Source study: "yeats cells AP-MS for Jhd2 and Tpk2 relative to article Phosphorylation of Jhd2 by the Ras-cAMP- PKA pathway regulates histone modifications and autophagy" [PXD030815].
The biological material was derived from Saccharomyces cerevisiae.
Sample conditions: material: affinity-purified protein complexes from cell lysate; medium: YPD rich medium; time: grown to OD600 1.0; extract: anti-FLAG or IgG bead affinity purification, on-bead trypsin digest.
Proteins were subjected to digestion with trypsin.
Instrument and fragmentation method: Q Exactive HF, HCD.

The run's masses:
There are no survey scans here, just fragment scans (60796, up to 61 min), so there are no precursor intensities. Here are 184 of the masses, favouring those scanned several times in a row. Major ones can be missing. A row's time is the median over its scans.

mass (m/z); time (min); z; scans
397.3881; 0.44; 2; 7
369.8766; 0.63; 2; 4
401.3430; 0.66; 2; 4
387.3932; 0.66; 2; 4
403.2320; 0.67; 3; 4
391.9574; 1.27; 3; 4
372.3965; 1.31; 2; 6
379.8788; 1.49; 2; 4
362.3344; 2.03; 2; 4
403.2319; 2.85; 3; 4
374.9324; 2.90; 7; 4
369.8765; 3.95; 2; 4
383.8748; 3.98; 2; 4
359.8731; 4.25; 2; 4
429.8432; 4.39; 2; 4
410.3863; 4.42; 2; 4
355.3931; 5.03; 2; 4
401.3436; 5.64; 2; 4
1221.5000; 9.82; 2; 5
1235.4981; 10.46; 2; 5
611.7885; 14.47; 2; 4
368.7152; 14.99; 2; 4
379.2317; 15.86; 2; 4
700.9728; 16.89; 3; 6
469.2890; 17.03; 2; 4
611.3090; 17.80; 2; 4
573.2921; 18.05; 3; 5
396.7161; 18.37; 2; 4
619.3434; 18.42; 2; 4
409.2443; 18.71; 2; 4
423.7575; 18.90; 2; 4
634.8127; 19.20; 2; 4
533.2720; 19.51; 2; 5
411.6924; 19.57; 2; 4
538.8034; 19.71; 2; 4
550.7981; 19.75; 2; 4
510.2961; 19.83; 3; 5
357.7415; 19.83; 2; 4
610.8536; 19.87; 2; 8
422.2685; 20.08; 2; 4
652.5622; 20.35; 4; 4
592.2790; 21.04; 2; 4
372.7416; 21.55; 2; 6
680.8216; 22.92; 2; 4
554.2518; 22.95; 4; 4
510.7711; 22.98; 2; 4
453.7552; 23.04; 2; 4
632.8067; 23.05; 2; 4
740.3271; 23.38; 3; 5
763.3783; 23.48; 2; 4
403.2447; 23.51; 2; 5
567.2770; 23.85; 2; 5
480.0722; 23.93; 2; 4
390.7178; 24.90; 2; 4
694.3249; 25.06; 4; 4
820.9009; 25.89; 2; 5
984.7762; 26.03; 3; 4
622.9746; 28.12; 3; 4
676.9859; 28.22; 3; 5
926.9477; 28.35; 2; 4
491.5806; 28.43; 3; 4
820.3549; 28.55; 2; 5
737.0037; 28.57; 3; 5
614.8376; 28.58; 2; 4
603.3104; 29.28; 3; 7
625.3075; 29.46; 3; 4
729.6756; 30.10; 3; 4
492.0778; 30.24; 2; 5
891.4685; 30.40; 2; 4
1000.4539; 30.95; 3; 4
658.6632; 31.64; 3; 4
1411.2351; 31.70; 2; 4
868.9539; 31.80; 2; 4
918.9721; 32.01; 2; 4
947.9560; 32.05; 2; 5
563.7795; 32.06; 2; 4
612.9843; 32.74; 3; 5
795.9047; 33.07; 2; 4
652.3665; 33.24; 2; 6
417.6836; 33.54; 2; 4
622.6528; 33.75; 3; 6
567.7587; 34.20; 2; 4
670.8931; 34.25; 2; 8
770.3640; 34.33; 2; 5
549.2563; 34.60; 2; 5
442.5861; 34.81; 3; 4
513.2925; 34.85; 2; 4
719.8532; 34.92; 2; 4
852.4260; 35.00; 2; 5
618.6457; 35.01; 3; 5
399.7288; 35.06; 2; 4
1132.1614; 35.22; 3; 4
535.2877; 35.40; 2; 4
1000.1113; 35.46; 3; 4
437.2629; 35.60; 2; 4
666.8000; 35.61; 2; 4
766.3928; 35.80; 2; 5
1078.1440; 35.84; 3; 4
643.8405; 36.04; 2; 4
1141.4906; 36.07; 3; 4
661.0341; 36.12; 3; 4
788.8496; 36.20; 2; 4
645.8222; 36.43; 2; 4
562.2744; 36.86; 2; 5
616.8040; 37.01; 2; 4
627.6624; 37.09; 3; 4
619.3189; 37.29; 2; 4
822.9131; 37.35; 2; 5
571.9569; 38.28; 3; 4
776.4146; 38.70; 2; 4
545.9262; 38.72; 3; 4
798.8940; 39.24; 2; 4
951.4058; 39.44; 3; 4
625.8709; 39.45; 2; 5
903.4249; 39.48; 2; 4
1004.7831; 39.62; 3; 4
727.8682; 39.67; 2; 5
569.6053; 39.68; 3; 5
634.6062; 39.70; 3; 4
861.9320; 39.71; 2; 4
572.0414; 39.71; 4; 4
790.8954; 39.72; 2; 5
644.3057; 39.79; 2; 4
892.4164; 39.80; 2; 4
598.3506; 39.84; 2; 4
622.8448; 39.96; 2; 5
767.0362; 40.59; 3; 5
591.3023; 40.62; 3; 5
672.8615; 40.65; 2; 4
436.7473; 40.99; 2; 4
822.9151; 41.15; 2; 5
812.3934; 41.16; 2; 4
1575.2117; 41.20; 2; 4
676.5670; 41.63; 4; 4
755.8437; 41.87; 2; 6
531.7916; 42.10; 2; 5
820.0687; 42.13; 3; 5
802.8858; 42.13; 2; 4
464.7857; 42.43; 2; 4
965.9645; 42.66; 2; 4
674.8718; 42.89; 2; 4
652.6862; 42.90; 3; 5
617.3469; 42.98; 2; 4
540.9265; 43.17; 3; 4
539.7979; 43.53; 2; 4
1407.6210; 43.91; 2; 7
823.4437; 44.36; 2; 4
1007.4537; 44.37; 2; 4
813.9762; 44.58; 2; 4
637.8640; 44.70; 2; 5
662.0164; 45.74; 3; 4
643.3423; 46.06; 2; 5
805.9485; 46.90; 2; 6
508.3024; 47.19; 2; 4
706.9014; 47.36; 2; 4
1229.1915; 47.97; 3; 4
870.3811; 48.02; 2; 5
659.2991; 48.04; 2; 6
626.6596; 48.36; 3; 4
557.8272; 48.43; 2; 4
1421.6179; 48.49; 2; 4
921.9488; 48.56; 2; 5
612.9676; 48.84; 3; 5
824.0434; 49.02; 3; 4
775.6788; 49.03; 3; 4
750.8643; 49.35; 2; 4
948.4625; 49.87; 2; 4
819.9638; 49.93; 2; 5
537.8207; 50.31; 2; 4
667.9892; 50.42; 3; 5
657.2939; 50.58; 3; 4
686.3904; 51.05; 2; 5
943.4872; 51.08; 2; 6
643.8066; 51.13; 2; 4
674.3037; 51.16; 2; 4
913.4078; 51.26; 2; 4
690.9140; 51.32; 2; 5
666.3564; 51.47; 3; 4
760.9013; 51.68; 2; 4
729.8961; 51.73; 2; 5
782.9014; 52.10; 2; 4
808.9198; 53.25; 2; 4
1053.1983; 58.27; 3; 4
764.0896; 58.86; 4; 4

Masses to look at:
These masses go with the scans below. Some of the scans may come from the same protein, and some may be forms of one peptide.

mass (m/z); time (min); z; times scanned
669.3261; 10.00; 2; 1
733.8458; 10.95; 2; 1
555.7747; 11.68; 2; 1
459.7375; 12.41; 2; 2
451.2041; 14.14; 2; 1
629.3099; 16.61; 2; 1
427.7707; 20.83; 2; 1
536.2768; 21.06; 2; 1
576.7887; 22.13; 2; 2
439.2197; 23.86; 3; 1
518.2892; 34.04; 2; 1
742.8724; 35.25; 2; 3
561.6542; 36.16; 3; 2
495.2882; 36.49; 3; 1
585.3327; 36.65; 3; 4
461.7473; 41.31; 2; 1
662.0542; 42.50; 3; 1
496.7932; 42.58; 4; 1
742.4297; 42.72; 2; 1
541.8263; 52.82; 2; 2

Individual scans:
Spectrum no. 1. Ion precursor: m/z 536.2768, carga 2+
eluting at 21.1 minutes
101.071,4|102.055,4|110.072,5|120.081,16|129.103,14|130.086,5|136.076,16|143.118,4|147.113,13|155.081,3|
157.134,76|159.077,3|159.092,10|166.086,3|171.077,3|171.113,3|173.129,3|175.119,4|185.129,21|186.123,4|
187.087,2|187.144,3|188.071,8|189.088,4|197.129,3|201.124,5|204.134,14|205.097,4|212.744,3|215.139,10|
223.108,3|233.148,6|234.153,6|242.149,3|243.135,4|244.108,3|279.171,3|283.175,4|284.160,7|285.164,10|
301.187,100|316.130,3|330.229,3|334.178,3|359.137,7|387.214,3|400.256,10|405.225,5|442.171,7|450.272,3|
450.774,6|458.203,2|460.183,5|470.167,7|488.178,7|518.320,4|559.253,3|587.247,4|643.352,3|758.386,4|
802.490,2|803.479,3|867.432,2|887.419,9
Peak assignments:
102.06 E immonium
129.10 y1-H2O
130.09 y1-NH3
147.11 y1
155.08 internal PG
157.13 a2
159.09 W immonium
185.13 b2
186.12 y2-H2O
197.13 internal VP
204.13 y2
215.14 internal IE-CO
243.14 internal IE
244.11 internal GW
283.18 y3-H2O
284.16 y3-NH3
301.19 y3
359.14 internal DGW
400.26 y4
458.20 internal DGWV
488.18 internal EDGW
643.35 y6
758.39 y7
887.42 y8
Plausible peptides:
1. AIEDGWVPGK (0.99)

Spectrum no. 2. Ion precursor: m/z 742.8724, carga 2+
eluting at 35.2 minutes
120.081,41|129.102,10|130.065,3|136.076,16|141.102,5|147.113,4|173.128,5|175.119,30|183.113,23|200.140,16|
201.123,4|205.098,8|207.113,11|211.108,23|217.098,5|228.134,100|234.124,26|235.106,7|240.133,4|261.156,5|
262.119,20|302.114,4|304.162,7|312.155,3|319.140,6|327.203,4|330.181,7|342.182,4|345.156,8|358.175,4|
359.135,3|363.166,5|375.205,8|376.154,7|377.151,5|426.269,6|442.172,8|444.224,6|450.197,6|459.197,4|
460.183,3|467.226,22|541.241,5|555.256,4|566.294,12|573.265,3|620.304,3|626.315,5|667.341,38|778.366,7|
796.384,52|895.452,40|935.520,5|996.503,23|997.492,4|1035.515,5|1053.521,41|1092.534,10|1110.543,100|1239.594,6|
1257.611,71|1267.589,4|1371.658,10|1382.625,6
Peak assignments:
120.08 F immonium
136.08 Y immonium
173.13 internal TV-CO
175.12 y1
183.11 internal TV-H2O
200.14 a2
201.12 internal TV
205.10 internal FG
211.11 b2-NH3
228.13 b2
234.12 internal NF-CO
262.12 internal NF
304.16 y2
319.14 internal NFG
358.18 b3-NH3
363.17 internal FGGT
375.21 b3
450.20 y3-NH3
467.23 y3
566.29 y4
573.27 b6-NH3
620.30 y11-H2O++
667.34 y5
796.38 y6
895.45 y7
996.50 y8
1035.52 y9-H2O
1053.52 y9
1092.53 y10-H2O
1110.54 y10
1239.59 y11-H2O
1257.61 y11
1371.66 y12
Plausible peptides:
1. INFGGTVETVYER (0.99)

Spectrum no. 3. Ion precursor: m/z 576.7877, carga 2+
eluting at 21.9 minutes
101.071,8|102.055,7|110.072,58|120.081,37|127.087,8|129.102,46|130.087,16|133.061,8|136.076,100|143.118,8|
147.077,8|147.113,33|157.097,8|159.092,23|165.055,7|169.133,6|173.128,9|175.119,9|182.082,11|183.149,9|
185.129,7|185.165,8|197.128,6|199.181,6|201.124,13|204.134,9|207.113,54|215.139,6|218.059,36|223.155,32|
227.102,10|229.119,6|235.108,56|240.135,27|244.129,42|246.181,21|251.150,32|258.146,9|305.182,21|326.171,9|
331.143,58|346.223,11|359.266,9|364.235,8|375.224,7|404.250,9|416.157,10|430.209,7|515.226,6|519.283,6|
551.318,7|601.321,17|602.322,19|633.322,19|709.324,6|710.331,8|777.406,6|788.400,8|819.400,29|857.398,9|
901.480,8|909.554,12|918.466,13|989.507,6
Peak assignments:
129.10 y1-H2O
130.09 y1-NH3
136.08 Y immonium
147.11 y1
159.09 W immonium
204.13 y2
207.11 a2
235.11 b2
240.14 internal VTG-H2O
258.15 internal VTG
305.18 y3
404.25 y4
416.16 internal WND
515.23 internal VWND
519.28 y5
633.32 y6
819.40 y7
918.47 y8
989.51 y9
Plausible peptides:
1. YAVWNDVTGK (0.99)

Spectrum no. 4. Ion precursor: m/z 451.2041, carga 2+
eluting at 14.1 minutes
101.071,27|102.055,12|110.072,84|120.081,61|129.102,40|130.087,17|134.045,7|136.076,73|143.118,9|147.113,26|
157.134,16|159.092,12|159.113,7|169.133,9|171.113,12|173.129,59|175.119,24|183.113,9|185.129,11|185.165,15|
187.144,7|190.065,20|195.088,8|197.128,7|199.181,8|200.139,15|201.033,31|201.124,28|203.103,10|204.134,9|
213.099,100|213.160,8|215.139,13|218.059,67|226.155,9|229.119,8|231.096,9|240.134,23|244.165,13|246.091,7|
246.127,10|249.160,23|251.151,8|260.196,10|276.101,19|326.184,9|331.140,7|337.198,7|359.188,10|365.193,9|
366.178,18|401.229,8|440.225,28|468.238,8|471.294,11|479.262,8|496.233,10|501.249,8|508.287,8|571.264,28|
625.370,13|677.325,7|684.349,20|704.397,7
Peak assignments:
110.07 H immonium
190.07 a2
195.09 y2-H2O
213.10 y2
218.06 b2
246.09 internal MGG
326.18 y3
331.14 b3
365.19 y4-H2O
440.23 y5
571.26 y6
684.35 y7
Plausible peptides:
1. GC(cam)LMGGIHG (0.99)

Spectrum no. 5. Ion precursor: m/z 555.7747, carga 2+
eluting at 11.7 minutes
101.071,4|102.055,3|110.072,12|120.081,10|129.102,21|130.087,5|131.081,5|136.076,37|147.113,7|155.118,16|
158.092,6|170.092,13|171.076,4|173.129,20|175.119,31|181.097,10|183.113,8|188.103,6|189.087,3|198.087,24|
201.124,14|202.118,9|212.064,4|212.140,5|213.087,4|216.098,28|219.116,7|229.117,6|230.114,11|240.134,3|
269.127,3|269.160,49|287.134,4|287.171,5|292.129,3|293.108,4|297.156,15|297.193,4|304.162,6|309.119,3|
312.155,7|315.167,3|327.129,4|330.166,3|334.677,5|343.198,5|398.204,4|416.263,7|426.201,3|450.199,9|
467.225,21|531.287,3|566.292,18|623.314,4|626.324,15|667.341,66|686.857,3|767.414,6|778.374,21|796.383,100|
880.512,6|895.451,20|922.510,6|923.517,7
Compared with scan 2, the neutral mass is about 374.20 Da lighter. Shared peaks include scan 2's y1, y2, y3, y4, y5, y6 and y7.
Peak assignments:
102.06 E immonium
136.08 Y immonium
158.09 y1-NH3
173.13 internal TV-CO
175.12 y1
183.11 internal TV-H2O
188.10 a3
198.09 b3-H2O
201.12 internal TV
216.10 b3
229.12 internal VE
287.13 y2-NH3
287.17 a4
297.16 b4-H2O
304.16 y2
312.16 internal TVE-H2O
315.17 b4
330.17 internal TVE
426.20 b5-H2O
450.20 y3-NH3
467.23 y3
566.29 y4
667.34 y5
778.37 y6-H2O
796.38 y6
895.45 y7
Plausible peptides:
1. GGTVETVYER (0.99)

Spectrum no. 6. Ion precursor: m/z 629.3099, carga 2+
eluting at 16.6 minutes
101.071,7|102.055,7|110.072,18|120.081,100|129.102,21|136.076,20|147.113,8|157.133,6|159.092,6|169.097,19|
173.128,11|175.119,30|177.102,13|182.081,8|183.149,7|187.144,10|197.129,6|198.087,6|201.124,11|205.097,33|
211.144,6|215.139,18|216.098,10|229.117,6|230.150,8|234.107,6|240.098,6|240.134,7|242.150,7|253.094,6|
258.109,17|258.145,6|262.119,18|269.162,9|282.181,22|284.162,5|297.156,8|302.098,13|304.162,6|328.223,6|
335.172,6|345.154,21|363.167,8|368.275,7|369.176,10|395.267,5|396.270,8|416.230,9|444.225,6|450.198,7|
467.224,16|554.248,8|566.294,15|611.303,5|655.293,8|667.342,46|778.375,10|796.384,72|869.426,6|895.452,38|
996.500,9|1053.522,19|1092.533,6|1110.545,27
Against scan 5, the neutral mass is about 147.07 Da heavier. Shared peaks include that scan's y1, y2, y3, y4, y5, y6 and y7. Moved by the same mass: scan 5's b3 to 363.17 (b4 here).
Peak assignments:
102.06 E immonium
120.08 F immonium
136.08 Y immonium
173.13 internal TV-CO
175.12 y1
177.10 a2
198.09 internal GGT-H2O
201.12 internal TV
205.10 b2
216.10 internal GGT
229.12 internal VE
240.13 internal GTV-H2O
258.15 internal GTV
262.12 b3
304.16 y2
335.17 a4
345.15 b4-H2O
363.17 b4
444.23 b5-H2O
450.20 y3-NH3
467.22 y3
566.29 y4
667.34 y5
778.38 y6-H2O
796.38 y6
895.45 y7
996.50 y8
1053.52 y9
1092.53 y10-H2O
1110.55 y10
Plausible peptides:
1. FGGTVETVYER (0.99)

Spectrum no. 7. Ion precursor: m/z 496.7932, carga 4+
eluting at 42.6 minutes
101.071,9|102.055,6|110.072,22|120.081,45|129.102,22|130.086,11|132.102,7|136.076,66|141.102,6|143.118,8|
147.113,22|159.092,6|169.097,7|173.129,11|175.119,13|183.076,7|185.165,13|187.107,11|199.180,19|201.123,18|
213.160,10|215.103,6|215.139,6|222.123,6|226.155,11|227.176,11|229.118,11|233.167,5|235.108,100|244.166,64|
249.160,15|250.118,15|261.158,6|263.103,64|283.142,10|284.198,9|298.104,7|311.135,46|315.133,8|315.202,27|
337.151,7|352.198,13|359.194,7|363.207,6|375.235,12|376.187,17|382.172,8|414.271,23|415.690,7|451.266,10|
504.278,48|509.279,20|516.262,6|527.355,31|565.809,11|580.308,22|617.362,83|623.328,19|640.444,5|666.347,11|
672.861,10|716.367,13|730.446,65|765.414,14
Peak assignments:
102.06 E immonium
110.07 H immonium
129.10 y1-H2O
130.09 y1-NH3
147.11 y1
215.14 b2
226.16 y2-H2O
244.17 y2
284.20 internal LVA
315.20 y3
352.20 b3
414.27 y4
451.27 b4
527.36 y5
565.81 b10++
580.31 b5
623.33 b11++
640.44 y6
666.35 internal PPKDLD
672.86 b12++
Plausible peptides:
1. LTHVEPPKDLDVILVAPK (0.99)

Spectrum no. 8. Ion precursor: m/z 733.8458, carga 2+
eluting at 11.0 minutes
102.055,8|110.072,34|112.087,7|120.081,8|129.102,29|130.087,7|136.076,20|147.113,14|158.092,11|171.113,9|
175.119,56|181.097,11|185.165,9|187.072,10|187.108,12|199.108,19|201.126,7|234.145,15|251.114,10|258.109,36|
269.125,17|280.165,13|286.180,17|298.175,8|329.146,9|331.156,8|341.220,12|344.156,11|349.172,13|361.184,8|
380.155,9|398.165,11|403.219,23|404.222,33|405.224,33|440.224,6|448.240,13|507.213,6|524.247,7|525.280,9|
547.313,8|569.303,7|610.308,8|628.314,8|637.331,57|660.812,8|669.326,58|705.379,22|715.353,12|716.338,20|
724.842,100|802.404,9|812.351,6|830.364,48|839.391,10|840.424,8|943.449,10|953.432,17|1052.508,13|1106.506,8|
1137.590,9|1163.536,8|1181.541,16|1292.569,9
Peak assignments:
102.06 a1
112.09 R-NH3 immonium
136.08 Y immonium
158.09 y1-NH3
175.12 y1
187.07 internal GE
269.13 b2-NH3
344.16 y3-NH3
361.18 y3
398.17 b3-NH3
524.25 y4
637.33 y5
660.81 y11-NH3++
669.33 y11++
724.84 parent-H2O++
812.35 b7-H2O
830.36 b7
839.39 y7
943.45 b8
953.43 y8
1052.51 y9
1106.51 b9
1163.54 b10
1181.54 y10
1292.57 b11
Plausible peptides:
1. EREVNSDLYGER (0.99)

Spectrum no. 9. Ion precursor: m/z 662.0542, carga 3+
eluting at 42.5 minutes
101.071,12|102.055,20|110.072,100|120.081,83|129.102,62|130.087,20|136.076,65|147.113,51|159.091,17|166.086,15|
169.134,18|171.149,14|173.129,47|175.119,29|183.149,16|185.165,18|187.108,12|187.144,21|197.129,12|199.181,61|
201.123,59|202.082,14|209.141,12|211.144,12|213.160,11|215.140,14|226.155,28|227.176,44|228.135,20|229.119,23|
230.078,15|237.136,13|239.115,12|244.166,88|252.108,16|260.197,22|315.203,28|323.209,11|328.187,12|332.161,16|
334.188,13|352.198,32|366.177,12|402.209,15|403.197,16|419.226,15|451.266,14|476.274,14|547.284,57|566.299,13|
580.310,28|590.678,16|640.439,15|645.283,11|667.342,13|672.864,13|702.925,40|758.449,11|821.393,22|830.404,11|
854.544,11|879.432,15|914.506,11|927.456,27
The same neutral mass as scan 7, in a different charge state and at about the same time. The peaks in common include scan 7's b3, b4, b5, b12++, y1, y2, y3 and y6.
Peak assignments:
102.06 E immonium
110.07 H immonium
129.10 y1-H2O
130.09 y1-NH3
147.11 y1
187.14 a2
197.13 b2-H2O
215.14 b2
226.16 y2-H2O
244.17 y2
315.20 y3
323.21 internal PPK
328.19 internal LDV
334.19 b3-H2O
352.20 b3
366.18 internal HVE
451.27 b4
580.31 b5
590.68 y16+++
640.44 y6
672.86 b12++
702.93 y13++
758.45 y14-H2O++
854.54 y8
Plausible peptides:
1. LTHVEPPKDLDVILVAPK (0.99)

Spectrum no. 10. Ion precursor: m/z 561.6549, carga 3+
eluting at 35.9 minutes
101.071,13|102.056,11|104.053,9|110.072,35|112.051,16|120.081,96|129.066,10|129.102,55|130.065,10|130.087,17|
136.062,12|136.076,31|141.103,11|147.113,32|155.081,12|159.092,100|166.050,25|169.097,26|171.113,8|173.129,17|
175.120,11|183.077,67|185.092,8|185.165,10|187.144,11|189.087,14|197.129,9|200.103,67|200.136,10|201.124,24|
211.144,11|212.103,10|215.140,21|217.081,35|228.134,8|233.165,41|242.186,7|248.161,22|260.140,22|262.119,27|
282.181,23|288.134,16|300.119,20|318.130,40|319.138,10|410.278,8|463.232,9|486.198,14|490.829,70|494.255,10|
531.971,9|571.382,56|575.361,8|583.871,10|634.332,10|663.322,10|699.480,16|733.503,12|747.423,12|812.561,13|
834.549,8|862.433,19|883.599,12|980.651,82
Peak assignments:
101.07 Q immonium
102.06 E immonium
129.10 y1-H2O
130.09 y1-NH3
147.11 y1
159.09 W immonium
183.08 b2-NH3
200.10 b2
248.16 y2
282.18 internal PAI
300.12 internal SET-H2O
318.13 internal SET
410.28 internal PAIK
490.83 y9++
571.38 y5
575.36 y10-NH3++
583.87 y10++
699.48 y6
812.56 y7
883.60 y8
980.65 y9
Plausible peptides:
1. AQSETWPAIKPLLTK (0.99)

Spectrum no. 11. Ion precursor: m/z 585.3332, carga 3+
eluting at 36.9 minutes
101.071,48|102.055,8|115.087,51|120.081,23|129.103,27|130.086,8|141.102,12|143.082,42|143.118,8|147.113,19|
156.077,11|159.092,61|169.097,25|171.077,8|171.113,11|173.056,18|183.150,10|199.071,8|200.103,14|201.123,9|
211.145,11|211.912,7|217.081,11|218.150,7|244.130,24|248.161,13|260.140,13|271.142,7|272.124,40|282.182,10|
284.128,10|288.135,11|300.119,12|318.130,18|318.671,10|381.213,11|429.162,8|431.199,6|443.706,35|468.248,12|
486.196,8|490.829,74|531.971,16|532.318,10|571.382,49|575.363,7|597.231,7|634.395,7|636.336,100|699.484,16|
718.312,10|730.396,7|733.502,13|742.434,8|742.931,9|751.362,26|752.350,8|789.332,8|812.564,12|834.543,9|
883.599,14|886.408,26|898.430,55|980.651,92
Compared with scan 10, this peptide measures about 71.03 Da heavier. Shared peaks include scan 10's y1, y2, y5, y6, y7, y8, y9 and y9++. Shifted by that mass: scan 10's b2 to 271.14 (b3 here).
Peak assignments:
101.07 Q immonium
102.06 E immonium
115.09 a2
129.10 y1-H2O
130.09 y1-NH3
143.08 b2
147.11 y1
159.09 W immonium
248.16 y2
271.14 b3
282.18 internal PAI
300.12 internal SET-H2O
318.13 internal SET
490.83 y9++
571.38 y5
634.40 y11++
699.48 y6
742.43 y13++
742.93 y13++ 13C
812.56 y7
883.60 y8
980.65 y9
Plausible peptides:
1. AAQSETWPAIKPLLTK (0.99)

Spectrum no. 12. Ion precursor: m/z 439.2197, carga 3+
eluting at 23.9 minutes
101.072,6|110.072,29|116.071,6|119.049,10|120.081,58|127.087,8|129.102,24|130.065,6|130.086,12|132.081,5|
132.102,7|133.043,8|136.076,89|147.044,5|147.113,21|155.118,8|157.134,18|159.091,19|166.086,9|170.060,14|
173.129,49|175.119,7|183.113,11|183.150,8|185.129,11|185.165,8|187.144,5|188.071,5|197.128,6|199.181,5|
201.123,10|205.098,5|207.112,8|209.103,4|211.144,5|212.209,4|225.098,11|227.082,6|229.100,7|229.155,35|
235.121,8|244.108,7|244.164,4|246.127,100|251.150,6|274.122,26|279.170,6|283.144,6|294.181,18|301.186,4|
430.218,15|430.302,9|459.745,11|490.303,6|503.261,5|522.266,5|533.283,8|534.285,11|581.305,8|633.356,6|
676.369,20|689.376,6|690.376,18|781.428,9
Peak assignments:
110.07 H immonium
120.08 F immonium
129.10 y1-H2O
130.09 y1-NH3
136.08 Y immonium
147.11 y1
197.13 y3++
283.14 a2
294.18 y2
459.75 y8++
490.30 y4
503.26 y9++
781.43 y7
Plausible peptides:
1. YFSHGFSPVFK (0.95)

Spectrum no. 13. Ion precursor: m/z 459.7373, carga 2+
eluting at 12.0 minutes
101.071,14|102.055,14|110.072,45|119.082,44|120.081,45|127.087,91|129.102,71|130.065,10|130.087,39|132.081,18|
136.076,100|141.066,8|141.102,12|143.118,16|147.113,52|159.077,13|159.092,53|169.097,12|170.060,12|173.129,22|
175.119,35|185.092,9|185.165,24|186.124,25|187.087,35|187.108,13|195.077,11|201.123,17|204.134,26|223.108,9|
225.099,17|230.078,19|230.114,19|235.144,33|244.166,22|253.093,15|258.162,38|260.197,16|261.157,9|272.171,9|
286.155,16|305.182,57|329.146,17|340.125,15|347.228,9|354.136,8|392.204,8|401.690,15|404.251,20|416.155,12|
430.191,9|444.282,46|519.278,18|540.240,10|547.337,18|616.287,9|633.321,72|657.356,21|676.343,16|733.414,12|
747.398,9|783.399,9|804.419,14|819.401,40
Against scan 3, the neutral mass is about 234.10 Da lighter. Recurring here: scan 3's y1, y2, y3, y4, y5, y6 and y7.
Peak assignments:
129.10 y1-H2O
130.09 y1-NH3
147.11 y1
159.09 W immonium
186.12 y2-H2O
187.11 y2-NH3
204.13 y2
258.16 a2
286.16 b2
305.18 y3
329.15 internal NDV
401.69 y7-NH3++
404.25 y4
416.16 internal WND
430.19 internal NDVT
519.28 y5
633.32 y6
819.40 y7
Plausible peptides:
1. VWNDVTGK (0.99)

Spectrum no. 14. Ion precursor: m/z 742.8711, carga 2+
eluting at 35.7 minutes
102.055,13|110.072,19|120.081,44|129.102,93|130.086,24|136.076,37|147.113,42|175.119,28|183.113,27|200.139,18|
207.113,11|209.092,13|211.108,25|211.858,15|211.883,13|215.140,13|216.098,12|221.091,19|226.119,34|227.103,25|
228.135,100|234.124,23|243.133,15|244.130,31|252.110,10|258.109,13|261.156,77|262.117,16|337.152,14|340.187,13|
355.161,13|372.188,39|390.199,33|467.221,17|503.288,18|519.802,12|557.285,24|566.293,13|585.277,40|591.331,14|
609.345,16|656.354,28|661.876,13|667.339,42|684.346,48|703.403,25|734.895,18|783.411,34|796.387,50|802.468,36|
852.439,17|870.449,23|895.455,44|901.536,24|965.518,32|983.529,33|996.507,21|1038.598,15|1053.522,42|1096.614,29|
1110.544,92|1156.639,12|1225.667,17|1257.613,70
The same precursor as scan 2 and at about the same time. The peaks in common include scan 2's y4, y5, y6, y7, y8, y9, y10 and y11.
Peak assignments:
102.06 E immonium
120.08 F immonium
136.08 Y immonium
175.12 y1
200.14 a2
211.11 b2-NH3
216.10 internal GGT
228.14 b2
262.12 internal FGG
467.22 y3
566.29 y4
667.34 y5
796.39 y6
895.46 y7
996.51 y8
1053.52 y9
1110.54 y10
1257.61 y11
Plausible peptides:
1. INFGGTVETVYER (0.99)

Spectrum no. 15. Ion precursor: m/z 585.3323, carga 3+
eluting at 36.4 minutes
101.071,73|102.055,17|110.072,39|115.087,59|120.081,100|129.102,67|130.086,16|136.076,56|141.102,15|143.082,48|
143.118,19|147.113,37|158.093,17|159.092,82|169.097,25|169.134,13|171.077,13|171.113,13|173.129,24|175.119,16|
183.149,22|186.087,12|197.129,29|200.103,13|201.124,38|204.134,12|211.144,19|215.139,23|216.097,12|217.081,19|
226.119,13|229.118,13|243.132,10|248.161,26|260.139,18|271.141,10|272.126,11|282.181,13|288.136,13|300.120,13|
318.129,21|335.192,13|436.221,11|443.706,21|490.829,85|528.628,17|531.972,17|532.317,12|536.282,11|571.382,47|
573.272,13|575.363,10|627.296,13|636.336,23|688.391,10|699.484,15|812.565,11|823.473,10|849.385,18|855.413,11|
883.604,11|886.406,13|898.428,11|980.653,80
Same precursor as scan 11 and at about the same time. The peaks in common include scan 11's y1, y2, y5, y6, y7, y8, y9 and y9++.
Peak assignments:
101.07 Q immonium
102.06 E immonium
115.09 a2
129.10 y1-H2O
130.09 y1-NH3
143.08 b2
147.11 y1
159.09 W immonium
248.16 y2
271.14 b3
282.18 internal PAI
300.12 internal SET-H2O
318.13 internal SET
490.83 y9++
571.38 y5
575.36 y10-NH3++
699.48 y6
812.57 y7
883.60 y8
980.65 y9
Plausible peptides:
1. AAQSETWPAIKPLLTK (0.99)

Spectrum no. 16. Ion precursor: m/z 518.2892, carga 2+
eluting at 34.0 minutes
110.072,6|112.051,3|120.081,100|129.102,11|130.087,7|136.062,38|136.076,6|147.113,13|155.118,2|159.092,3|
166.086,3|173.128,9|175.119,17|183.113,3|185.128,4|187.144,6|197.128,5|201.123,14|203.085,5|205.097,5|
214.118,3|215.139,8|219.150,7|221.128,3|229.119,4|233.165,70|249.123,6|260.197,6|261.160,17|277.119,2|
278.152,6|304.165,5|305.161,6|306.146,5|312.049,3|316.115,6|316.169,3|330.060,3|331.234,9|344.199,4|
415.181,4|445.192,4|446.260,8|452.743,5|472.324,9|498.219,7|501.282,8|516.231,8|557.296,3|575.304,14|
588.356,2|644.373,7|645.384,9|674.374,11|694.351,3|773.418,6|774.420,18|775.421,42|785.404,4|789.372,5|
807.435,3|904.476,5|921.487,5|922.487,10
Peak assignments:
120.08 F immonium
129.10 y1-H2O
130.09 y1-NH3
147.11 y1
173.13 internal TV-CO
183.11 internal TV-H2O
185.13 internal AI
201.12 internal TV
221.13 internal FT-CO
229.12 internal VE
233.17 a2
249.12 internal FT
260.20 y2
261.16 b2
316.12 internal EDA
331.23 y3
344.20 b3-H2O
415.18 internal VEDA
445.19 internal TVED
446.26 y4
452.74 y8-H2O++
557.30 y5-H2O
575.30 y5
674.37 y6
775.42 y7
904.48 y8-H2O
922.49 y8
Plausible peptides:
1. LFTVEDAIK (0.99)

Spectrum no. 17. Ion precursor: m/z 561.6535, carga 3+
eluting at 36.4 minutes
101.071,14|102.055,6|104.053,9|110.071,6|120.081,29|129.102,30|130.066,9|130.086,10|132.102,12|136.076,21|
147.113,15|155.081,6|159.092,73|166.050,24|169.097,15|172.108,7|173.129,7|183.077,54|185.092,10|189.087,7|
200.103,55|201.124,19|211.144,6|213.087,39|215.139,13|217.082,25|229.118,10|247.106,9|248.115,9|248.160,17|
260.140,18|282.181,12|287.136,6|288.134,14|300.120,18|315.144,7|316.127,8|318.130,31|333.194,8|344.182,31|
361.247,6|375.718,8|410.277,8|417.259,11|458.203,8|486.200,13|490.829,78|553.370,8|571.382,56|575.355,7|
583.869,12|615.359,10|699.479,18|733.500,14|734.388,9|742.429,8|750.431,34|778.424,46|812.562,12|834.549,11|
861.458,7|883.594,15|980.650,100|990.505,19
The same precursor as scan 10 and at about the same time. Recurring here: scan 10's y2, y5, y6, y7, y8, y9, y9++ and y10++.
Peak assignments:
101.07 Q immonium
102.06 E immonium
129.10 y1-H2O
130.09 y1-NH3
147.11 y1
159.09 W immonium
169.10 internal PA
172.11 a2
183.08 b2-NH3
189.09 internal SE-CO
200.10 b2
211.14 internal PL
215.14 internal LT
217.08 internal SE
248.16 y2
260.14 internal TW-CO
282.18 internal PAI
287.14 b3
288.13 internal TW
300.12 internal SET-H2O
318.13 internal SET
361.25 y3
410.28 internal PAIK
490.83 y9++
553.37 y5-H2O
571.38 y5
575.36 y10-NH3++
583.87 y10++
699.48 y6
742.43 y13++
812.56 y7
883.59 y8
980.65 y9
Plausible peptides:
1. AQSETWPAIKPLLTK (0.99)

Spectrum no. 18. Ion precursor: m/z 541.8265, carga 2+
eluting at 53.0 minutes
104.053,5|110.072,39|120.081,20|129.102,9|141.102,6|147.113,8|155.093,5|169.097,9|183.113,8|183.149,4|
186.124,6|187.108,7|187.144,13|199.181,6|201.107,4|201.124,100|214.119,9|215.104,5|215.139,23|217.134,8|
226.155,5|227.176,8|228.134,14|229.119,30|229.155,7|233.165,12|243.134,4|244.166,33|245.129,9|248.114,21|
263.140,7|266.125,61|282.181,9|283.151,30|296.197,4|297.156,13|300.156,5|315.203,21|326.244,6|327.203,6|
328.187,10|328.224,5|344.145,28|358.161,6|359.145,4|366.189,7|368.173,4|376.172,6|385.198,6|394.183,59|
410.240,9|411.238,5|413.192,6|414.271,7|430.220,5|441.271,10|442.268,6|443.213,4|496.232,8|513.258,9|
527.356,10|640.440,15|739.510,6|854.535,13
Against scan 9, this peptide measures about 901.50 Da lighter. The peaks in common include scan 9's y1, y2, y3, y6 and y8.
Peak assignments:
129.10 y1-H2O
147.11 y1
201.12 a2
226.16 y2-H2O
229.12 b2
244.17 y2
315.20 y3
326.24 internal VIL
328.19 internal LDV
344.15 b3
414.27 y4
441.27 internal LDVI
443.21 b4
527.36 y5
640.44 y6
739.51 y7
854.54 y8
Plausible peptides:
1. DLDVILVAPK (0.99)

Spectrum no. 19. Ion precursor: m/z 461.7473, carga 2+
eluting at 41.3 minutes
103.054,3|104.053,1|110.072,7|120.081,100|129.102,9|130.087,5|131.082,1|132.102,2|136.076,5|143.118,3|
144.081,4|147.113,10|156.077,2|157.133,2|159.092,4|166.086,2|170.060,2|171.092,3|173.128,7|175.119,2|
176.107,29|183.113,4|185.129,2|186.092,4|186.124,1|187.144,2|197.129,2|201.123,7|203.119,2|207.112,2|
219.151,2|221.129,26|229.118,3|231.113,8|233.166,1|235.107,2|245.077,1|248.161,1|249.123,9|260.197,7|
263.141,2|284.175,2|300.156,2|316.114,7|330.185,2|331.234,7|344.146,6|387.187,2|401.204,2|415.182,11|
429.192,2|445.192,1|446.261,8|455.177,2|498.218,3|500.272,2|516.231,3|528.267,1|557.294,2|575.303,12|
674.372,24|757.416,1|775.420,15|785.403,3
Against scan 16, this peptide measures about 113.08 Da lighter. Shared peaks include that scan's y1, y2, y3, y4, y5, y6 and y7.
Peak assignments:
120.08 F immonium
129.10 y1-H2O
130.09 y1-NH3
147.11 y1
157.13 internal AI-CO
173.13 internal TV-CO
183.11 internal TV-H2O
185.13 internal AI
201.12 internal TV
221.13 a2
229.12 internal VE
231.11 b2-H2O
245.08 internal ED
249.12 b2
260.20 y2
300.16 internal DAI
316.11 internal EDA
330.19 b3-H2O
331.23 y3
344.15 internal VED
415.18 internal VEDA
445.19 internal TVED
446.26 y4
557.29 y5-H2O
575.30 y5
674.37 y6
757.42 y7-H2O
775.42 y7
Plausible peptides:
1. FTVEDAIK (0.99)

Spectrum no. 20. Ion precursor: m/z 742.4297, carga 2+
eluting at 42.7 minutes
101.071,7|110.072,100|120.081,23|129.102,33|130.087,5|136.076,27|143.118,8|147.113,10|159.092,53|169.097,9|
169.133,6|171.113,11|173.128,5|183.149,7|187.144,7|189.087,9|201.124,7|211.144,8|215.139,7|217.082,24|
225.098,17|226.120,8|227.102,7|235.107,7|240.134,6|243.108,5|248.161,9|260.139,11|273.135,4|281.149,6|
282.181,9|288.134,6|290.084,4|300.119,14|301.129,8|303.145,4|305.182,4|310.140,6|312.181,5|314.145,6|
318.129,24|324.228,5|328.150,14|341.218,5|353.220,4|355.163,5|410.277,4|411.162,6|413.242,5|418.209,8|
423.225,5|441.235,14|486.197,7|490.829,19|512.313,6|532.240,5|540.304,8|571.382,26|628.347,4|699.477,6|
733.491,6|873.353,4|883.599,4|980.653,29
Against scan 17, this peptide measures about 199.09 Da lighter. Recurring here: that scan's y1, y2, y5, y6, y8, y9 and y9++.
Peak assignments:
129.10 y1-H2O
130.09 y1-NH3
147.11 y1
159.09 W immonium
189.09 a2
217.08 b2
248.16 y2
282.18 internal PAI
300.12 b3-H2O
318.13 b3
324.23 internal PLL
410.28 internal PAIK
486.20 b4-H2O
490.83 y9++
571.38 y5
699.48 y6
883.60 y8
980.65 y9
Plausible peptides:
1. SETWPAIKPLLTK (0.99)

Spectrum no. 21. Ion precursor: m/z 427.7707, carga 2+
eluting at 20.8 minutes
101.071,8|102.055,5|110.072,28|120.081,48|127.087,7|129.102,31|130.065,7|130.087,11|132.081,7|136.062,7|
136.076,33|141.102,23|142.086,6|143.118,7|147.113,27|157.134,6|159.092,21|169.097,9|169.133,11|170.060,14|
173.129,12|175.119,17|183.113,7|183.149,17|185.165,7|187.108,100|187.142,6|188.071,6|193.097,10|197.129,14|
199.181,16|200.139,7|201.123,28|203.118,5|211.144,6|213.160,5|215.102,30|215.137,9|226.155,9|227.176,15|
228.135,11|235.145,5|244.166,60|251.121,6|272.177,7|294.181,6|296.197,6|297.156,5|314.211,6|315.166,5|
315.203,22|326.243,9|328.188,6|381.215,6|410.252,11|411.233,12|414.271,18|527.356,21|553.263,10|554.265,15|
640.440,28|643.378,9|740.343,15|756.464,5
Relative to scan 18, the neutral mass is about 228.11 Da lighter. Shared peaks include scan 18's y1, y2, y3, y4, y5 and y6. Moved by the same mass: scan 18's b4 to 215.10 (b2 here).
Peak assignments:
129.10 y1-H2O
130.09 y1-NH3
147.11 y1
187.11 a2
215.10 b2
226.16 y2-H2O
244.17 y2
315.20 y3
326.24 internal VIL
328.19 b3
414.27 y4
527.36 y5
640.44 y6
Plausible peptides:
1. DVILVAPK (0.99)

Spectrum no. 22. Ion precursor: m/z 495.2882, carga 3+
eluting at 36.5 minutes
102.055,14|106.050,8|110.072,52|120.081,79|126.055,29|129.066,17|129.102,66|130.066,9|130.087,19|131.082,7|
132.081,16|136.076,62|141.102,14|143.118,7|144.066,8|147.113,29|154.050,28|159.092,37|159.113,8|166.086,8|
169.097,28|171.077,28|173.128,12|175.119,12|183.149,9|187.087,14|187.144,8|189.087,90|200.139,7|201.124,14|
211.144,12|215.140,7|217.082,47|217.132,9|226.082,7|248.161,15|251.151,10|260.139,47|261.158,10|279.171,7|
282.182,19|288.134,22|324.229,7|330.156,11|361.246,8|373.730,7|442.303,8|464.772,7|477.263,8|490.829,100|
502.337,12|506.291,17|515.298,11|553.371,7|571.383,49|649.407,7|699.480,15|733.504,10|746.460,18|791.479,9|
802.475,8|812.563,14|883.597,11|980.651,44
Same neutral mass as scan 20, at another charge, but 6 min earlier. Recurring here: scan 20's b2, y1, y2, y5, y6, y8, y9 and y9++.
Peak assignments:
102.06 E immonium
129.10 y1-H2O
130.09 y1-NH3
147.11 y1
159.09 W immonium
189.09 a2
217.08 b2
248.16 y2
282.18 internal PAI
324.23 internal PLL
361.25 y3
442.30 y8++
490.83 y9++
553.37 y5-H2O
571.38 y5
699.48 y6
812.56 y7
883.60 y8
980.65 y9
Plausible peptides:
1. SETWPAIKPLLTK (0.99)

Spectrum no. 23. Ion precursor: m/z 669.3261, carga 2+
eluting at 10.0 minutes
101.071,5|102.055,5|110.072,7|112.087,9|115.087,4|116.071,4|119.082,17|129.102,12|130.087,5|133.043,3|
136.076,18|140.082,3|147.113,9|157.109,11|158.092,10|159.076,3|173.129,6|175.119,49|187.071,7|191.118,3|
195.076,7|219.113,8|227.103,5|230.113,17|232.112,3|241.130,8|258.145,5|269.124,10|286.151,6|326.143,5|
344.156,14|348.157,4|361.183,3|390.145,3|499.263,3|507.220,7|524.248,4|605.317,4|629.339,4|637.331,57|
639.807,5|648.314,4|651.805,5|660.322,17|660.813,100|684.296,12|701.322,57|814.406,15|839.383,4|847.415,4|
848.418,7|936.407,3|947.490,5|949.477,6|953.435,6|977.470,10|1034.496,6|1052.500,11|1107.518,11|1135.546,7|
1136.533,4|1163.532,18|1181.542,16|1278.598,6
Against scan 8, the neutral mass is about 129.04 Da lighter. The peaks in common include that scan's y1, y3, y4, y5, y7, y8, y9 and y10. Moved by the same mass: scan 8's b7 to 701.32 (b6 here), b8 to 814.41 (b7 here), b9 to 977.47 (b8 here), b10 to 1034.50 (b9 here), b11 to 1163.53 (b10 here).
Peak assignments:
102.06 E immonium
112.09 R-NH3 immonium
136.08 Y immonium
157.11 y1-H2O
158.09 y1-NH3
159.08 internal GE-CO
175.12 y1
187.07 internal GE
269.12 b2-NH3
286.15 b2
344.16 y3-NH3
361.18 y3
499.26 b4
507.22 y4-NH3
524.25 y4
637.33 y5
660.32 parent-H2O++
660.81 parent-NH3++
684.30 b6-NH3
701.32 b6
814.41 b7
839.38 y7
936.41 y8-NH3
949.48 a8
953.44 y8
977.47 b8
1034.50 b9
1052.50 y9
1135.55 a10
1163.53 b10
1181.54 y10
Plausible peptides:
1. REVNSDLYGER (0.99)

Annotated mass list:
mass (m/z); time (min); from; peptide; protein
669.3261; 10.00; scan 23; REVNSDLYGER; ILV5
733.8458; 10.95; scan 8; EREVNSDLYGER; ILV5
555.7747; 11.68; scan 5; GGTVETVYER; ILV5
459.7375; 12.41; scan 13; VWNDVTGK; ILV5
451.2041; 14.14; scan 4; GC(cam)LMGGIHG; ILV5
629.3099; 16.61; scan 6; FGGTVETVYER; ILV5
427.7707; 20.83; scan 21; DVILVAPK; ILV5
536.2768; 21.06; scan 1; AIEDGWVPGK; ILV5
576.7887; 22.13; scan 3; YAVWNDVTGK; ILV5
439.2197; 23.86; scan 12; YFSHGFSPVFK; ILV5
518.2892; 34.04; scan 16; LFTVEDAIK; ILV5
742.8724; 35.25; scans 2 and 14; INFGGTVETVYER; ILV5
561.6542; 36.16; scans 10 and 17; AQSETWPAIKPLLTK; ILV5
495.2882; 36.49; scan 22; SETWPAIKPLLTK; ILV5
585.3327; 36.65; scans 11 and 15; AAQSETWPAIKPLLTK; ILV5
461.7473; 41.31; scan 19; FTVEDAIK; ILV5
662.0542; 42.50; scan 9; LTHVEPPKDLDVILVAPK; ILV5
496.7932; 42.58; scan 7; LTHVEPPKDLDVILVAPK; ILV5
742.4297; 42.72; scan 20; SETWPAIKPLLTK; ILV5
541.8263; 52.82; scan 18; DLDVILVAPK; ILV5

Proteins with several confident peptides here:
- Scans 1, 2, 3, 4, 5, 6, 7, 8, 9, 10, 11, 12, 13, 14, 15, 16, 17, 18, 19, 20, 21, 22 and 23: 18 peptides of Ketol-acid reductoisomerase, mitochondrial (ILV5, P06168). These scans cover residues 51-63, 117-126, 128-136, 148-163, 168-178, 180-197, 217-226 and 249-269 of its 395 residues.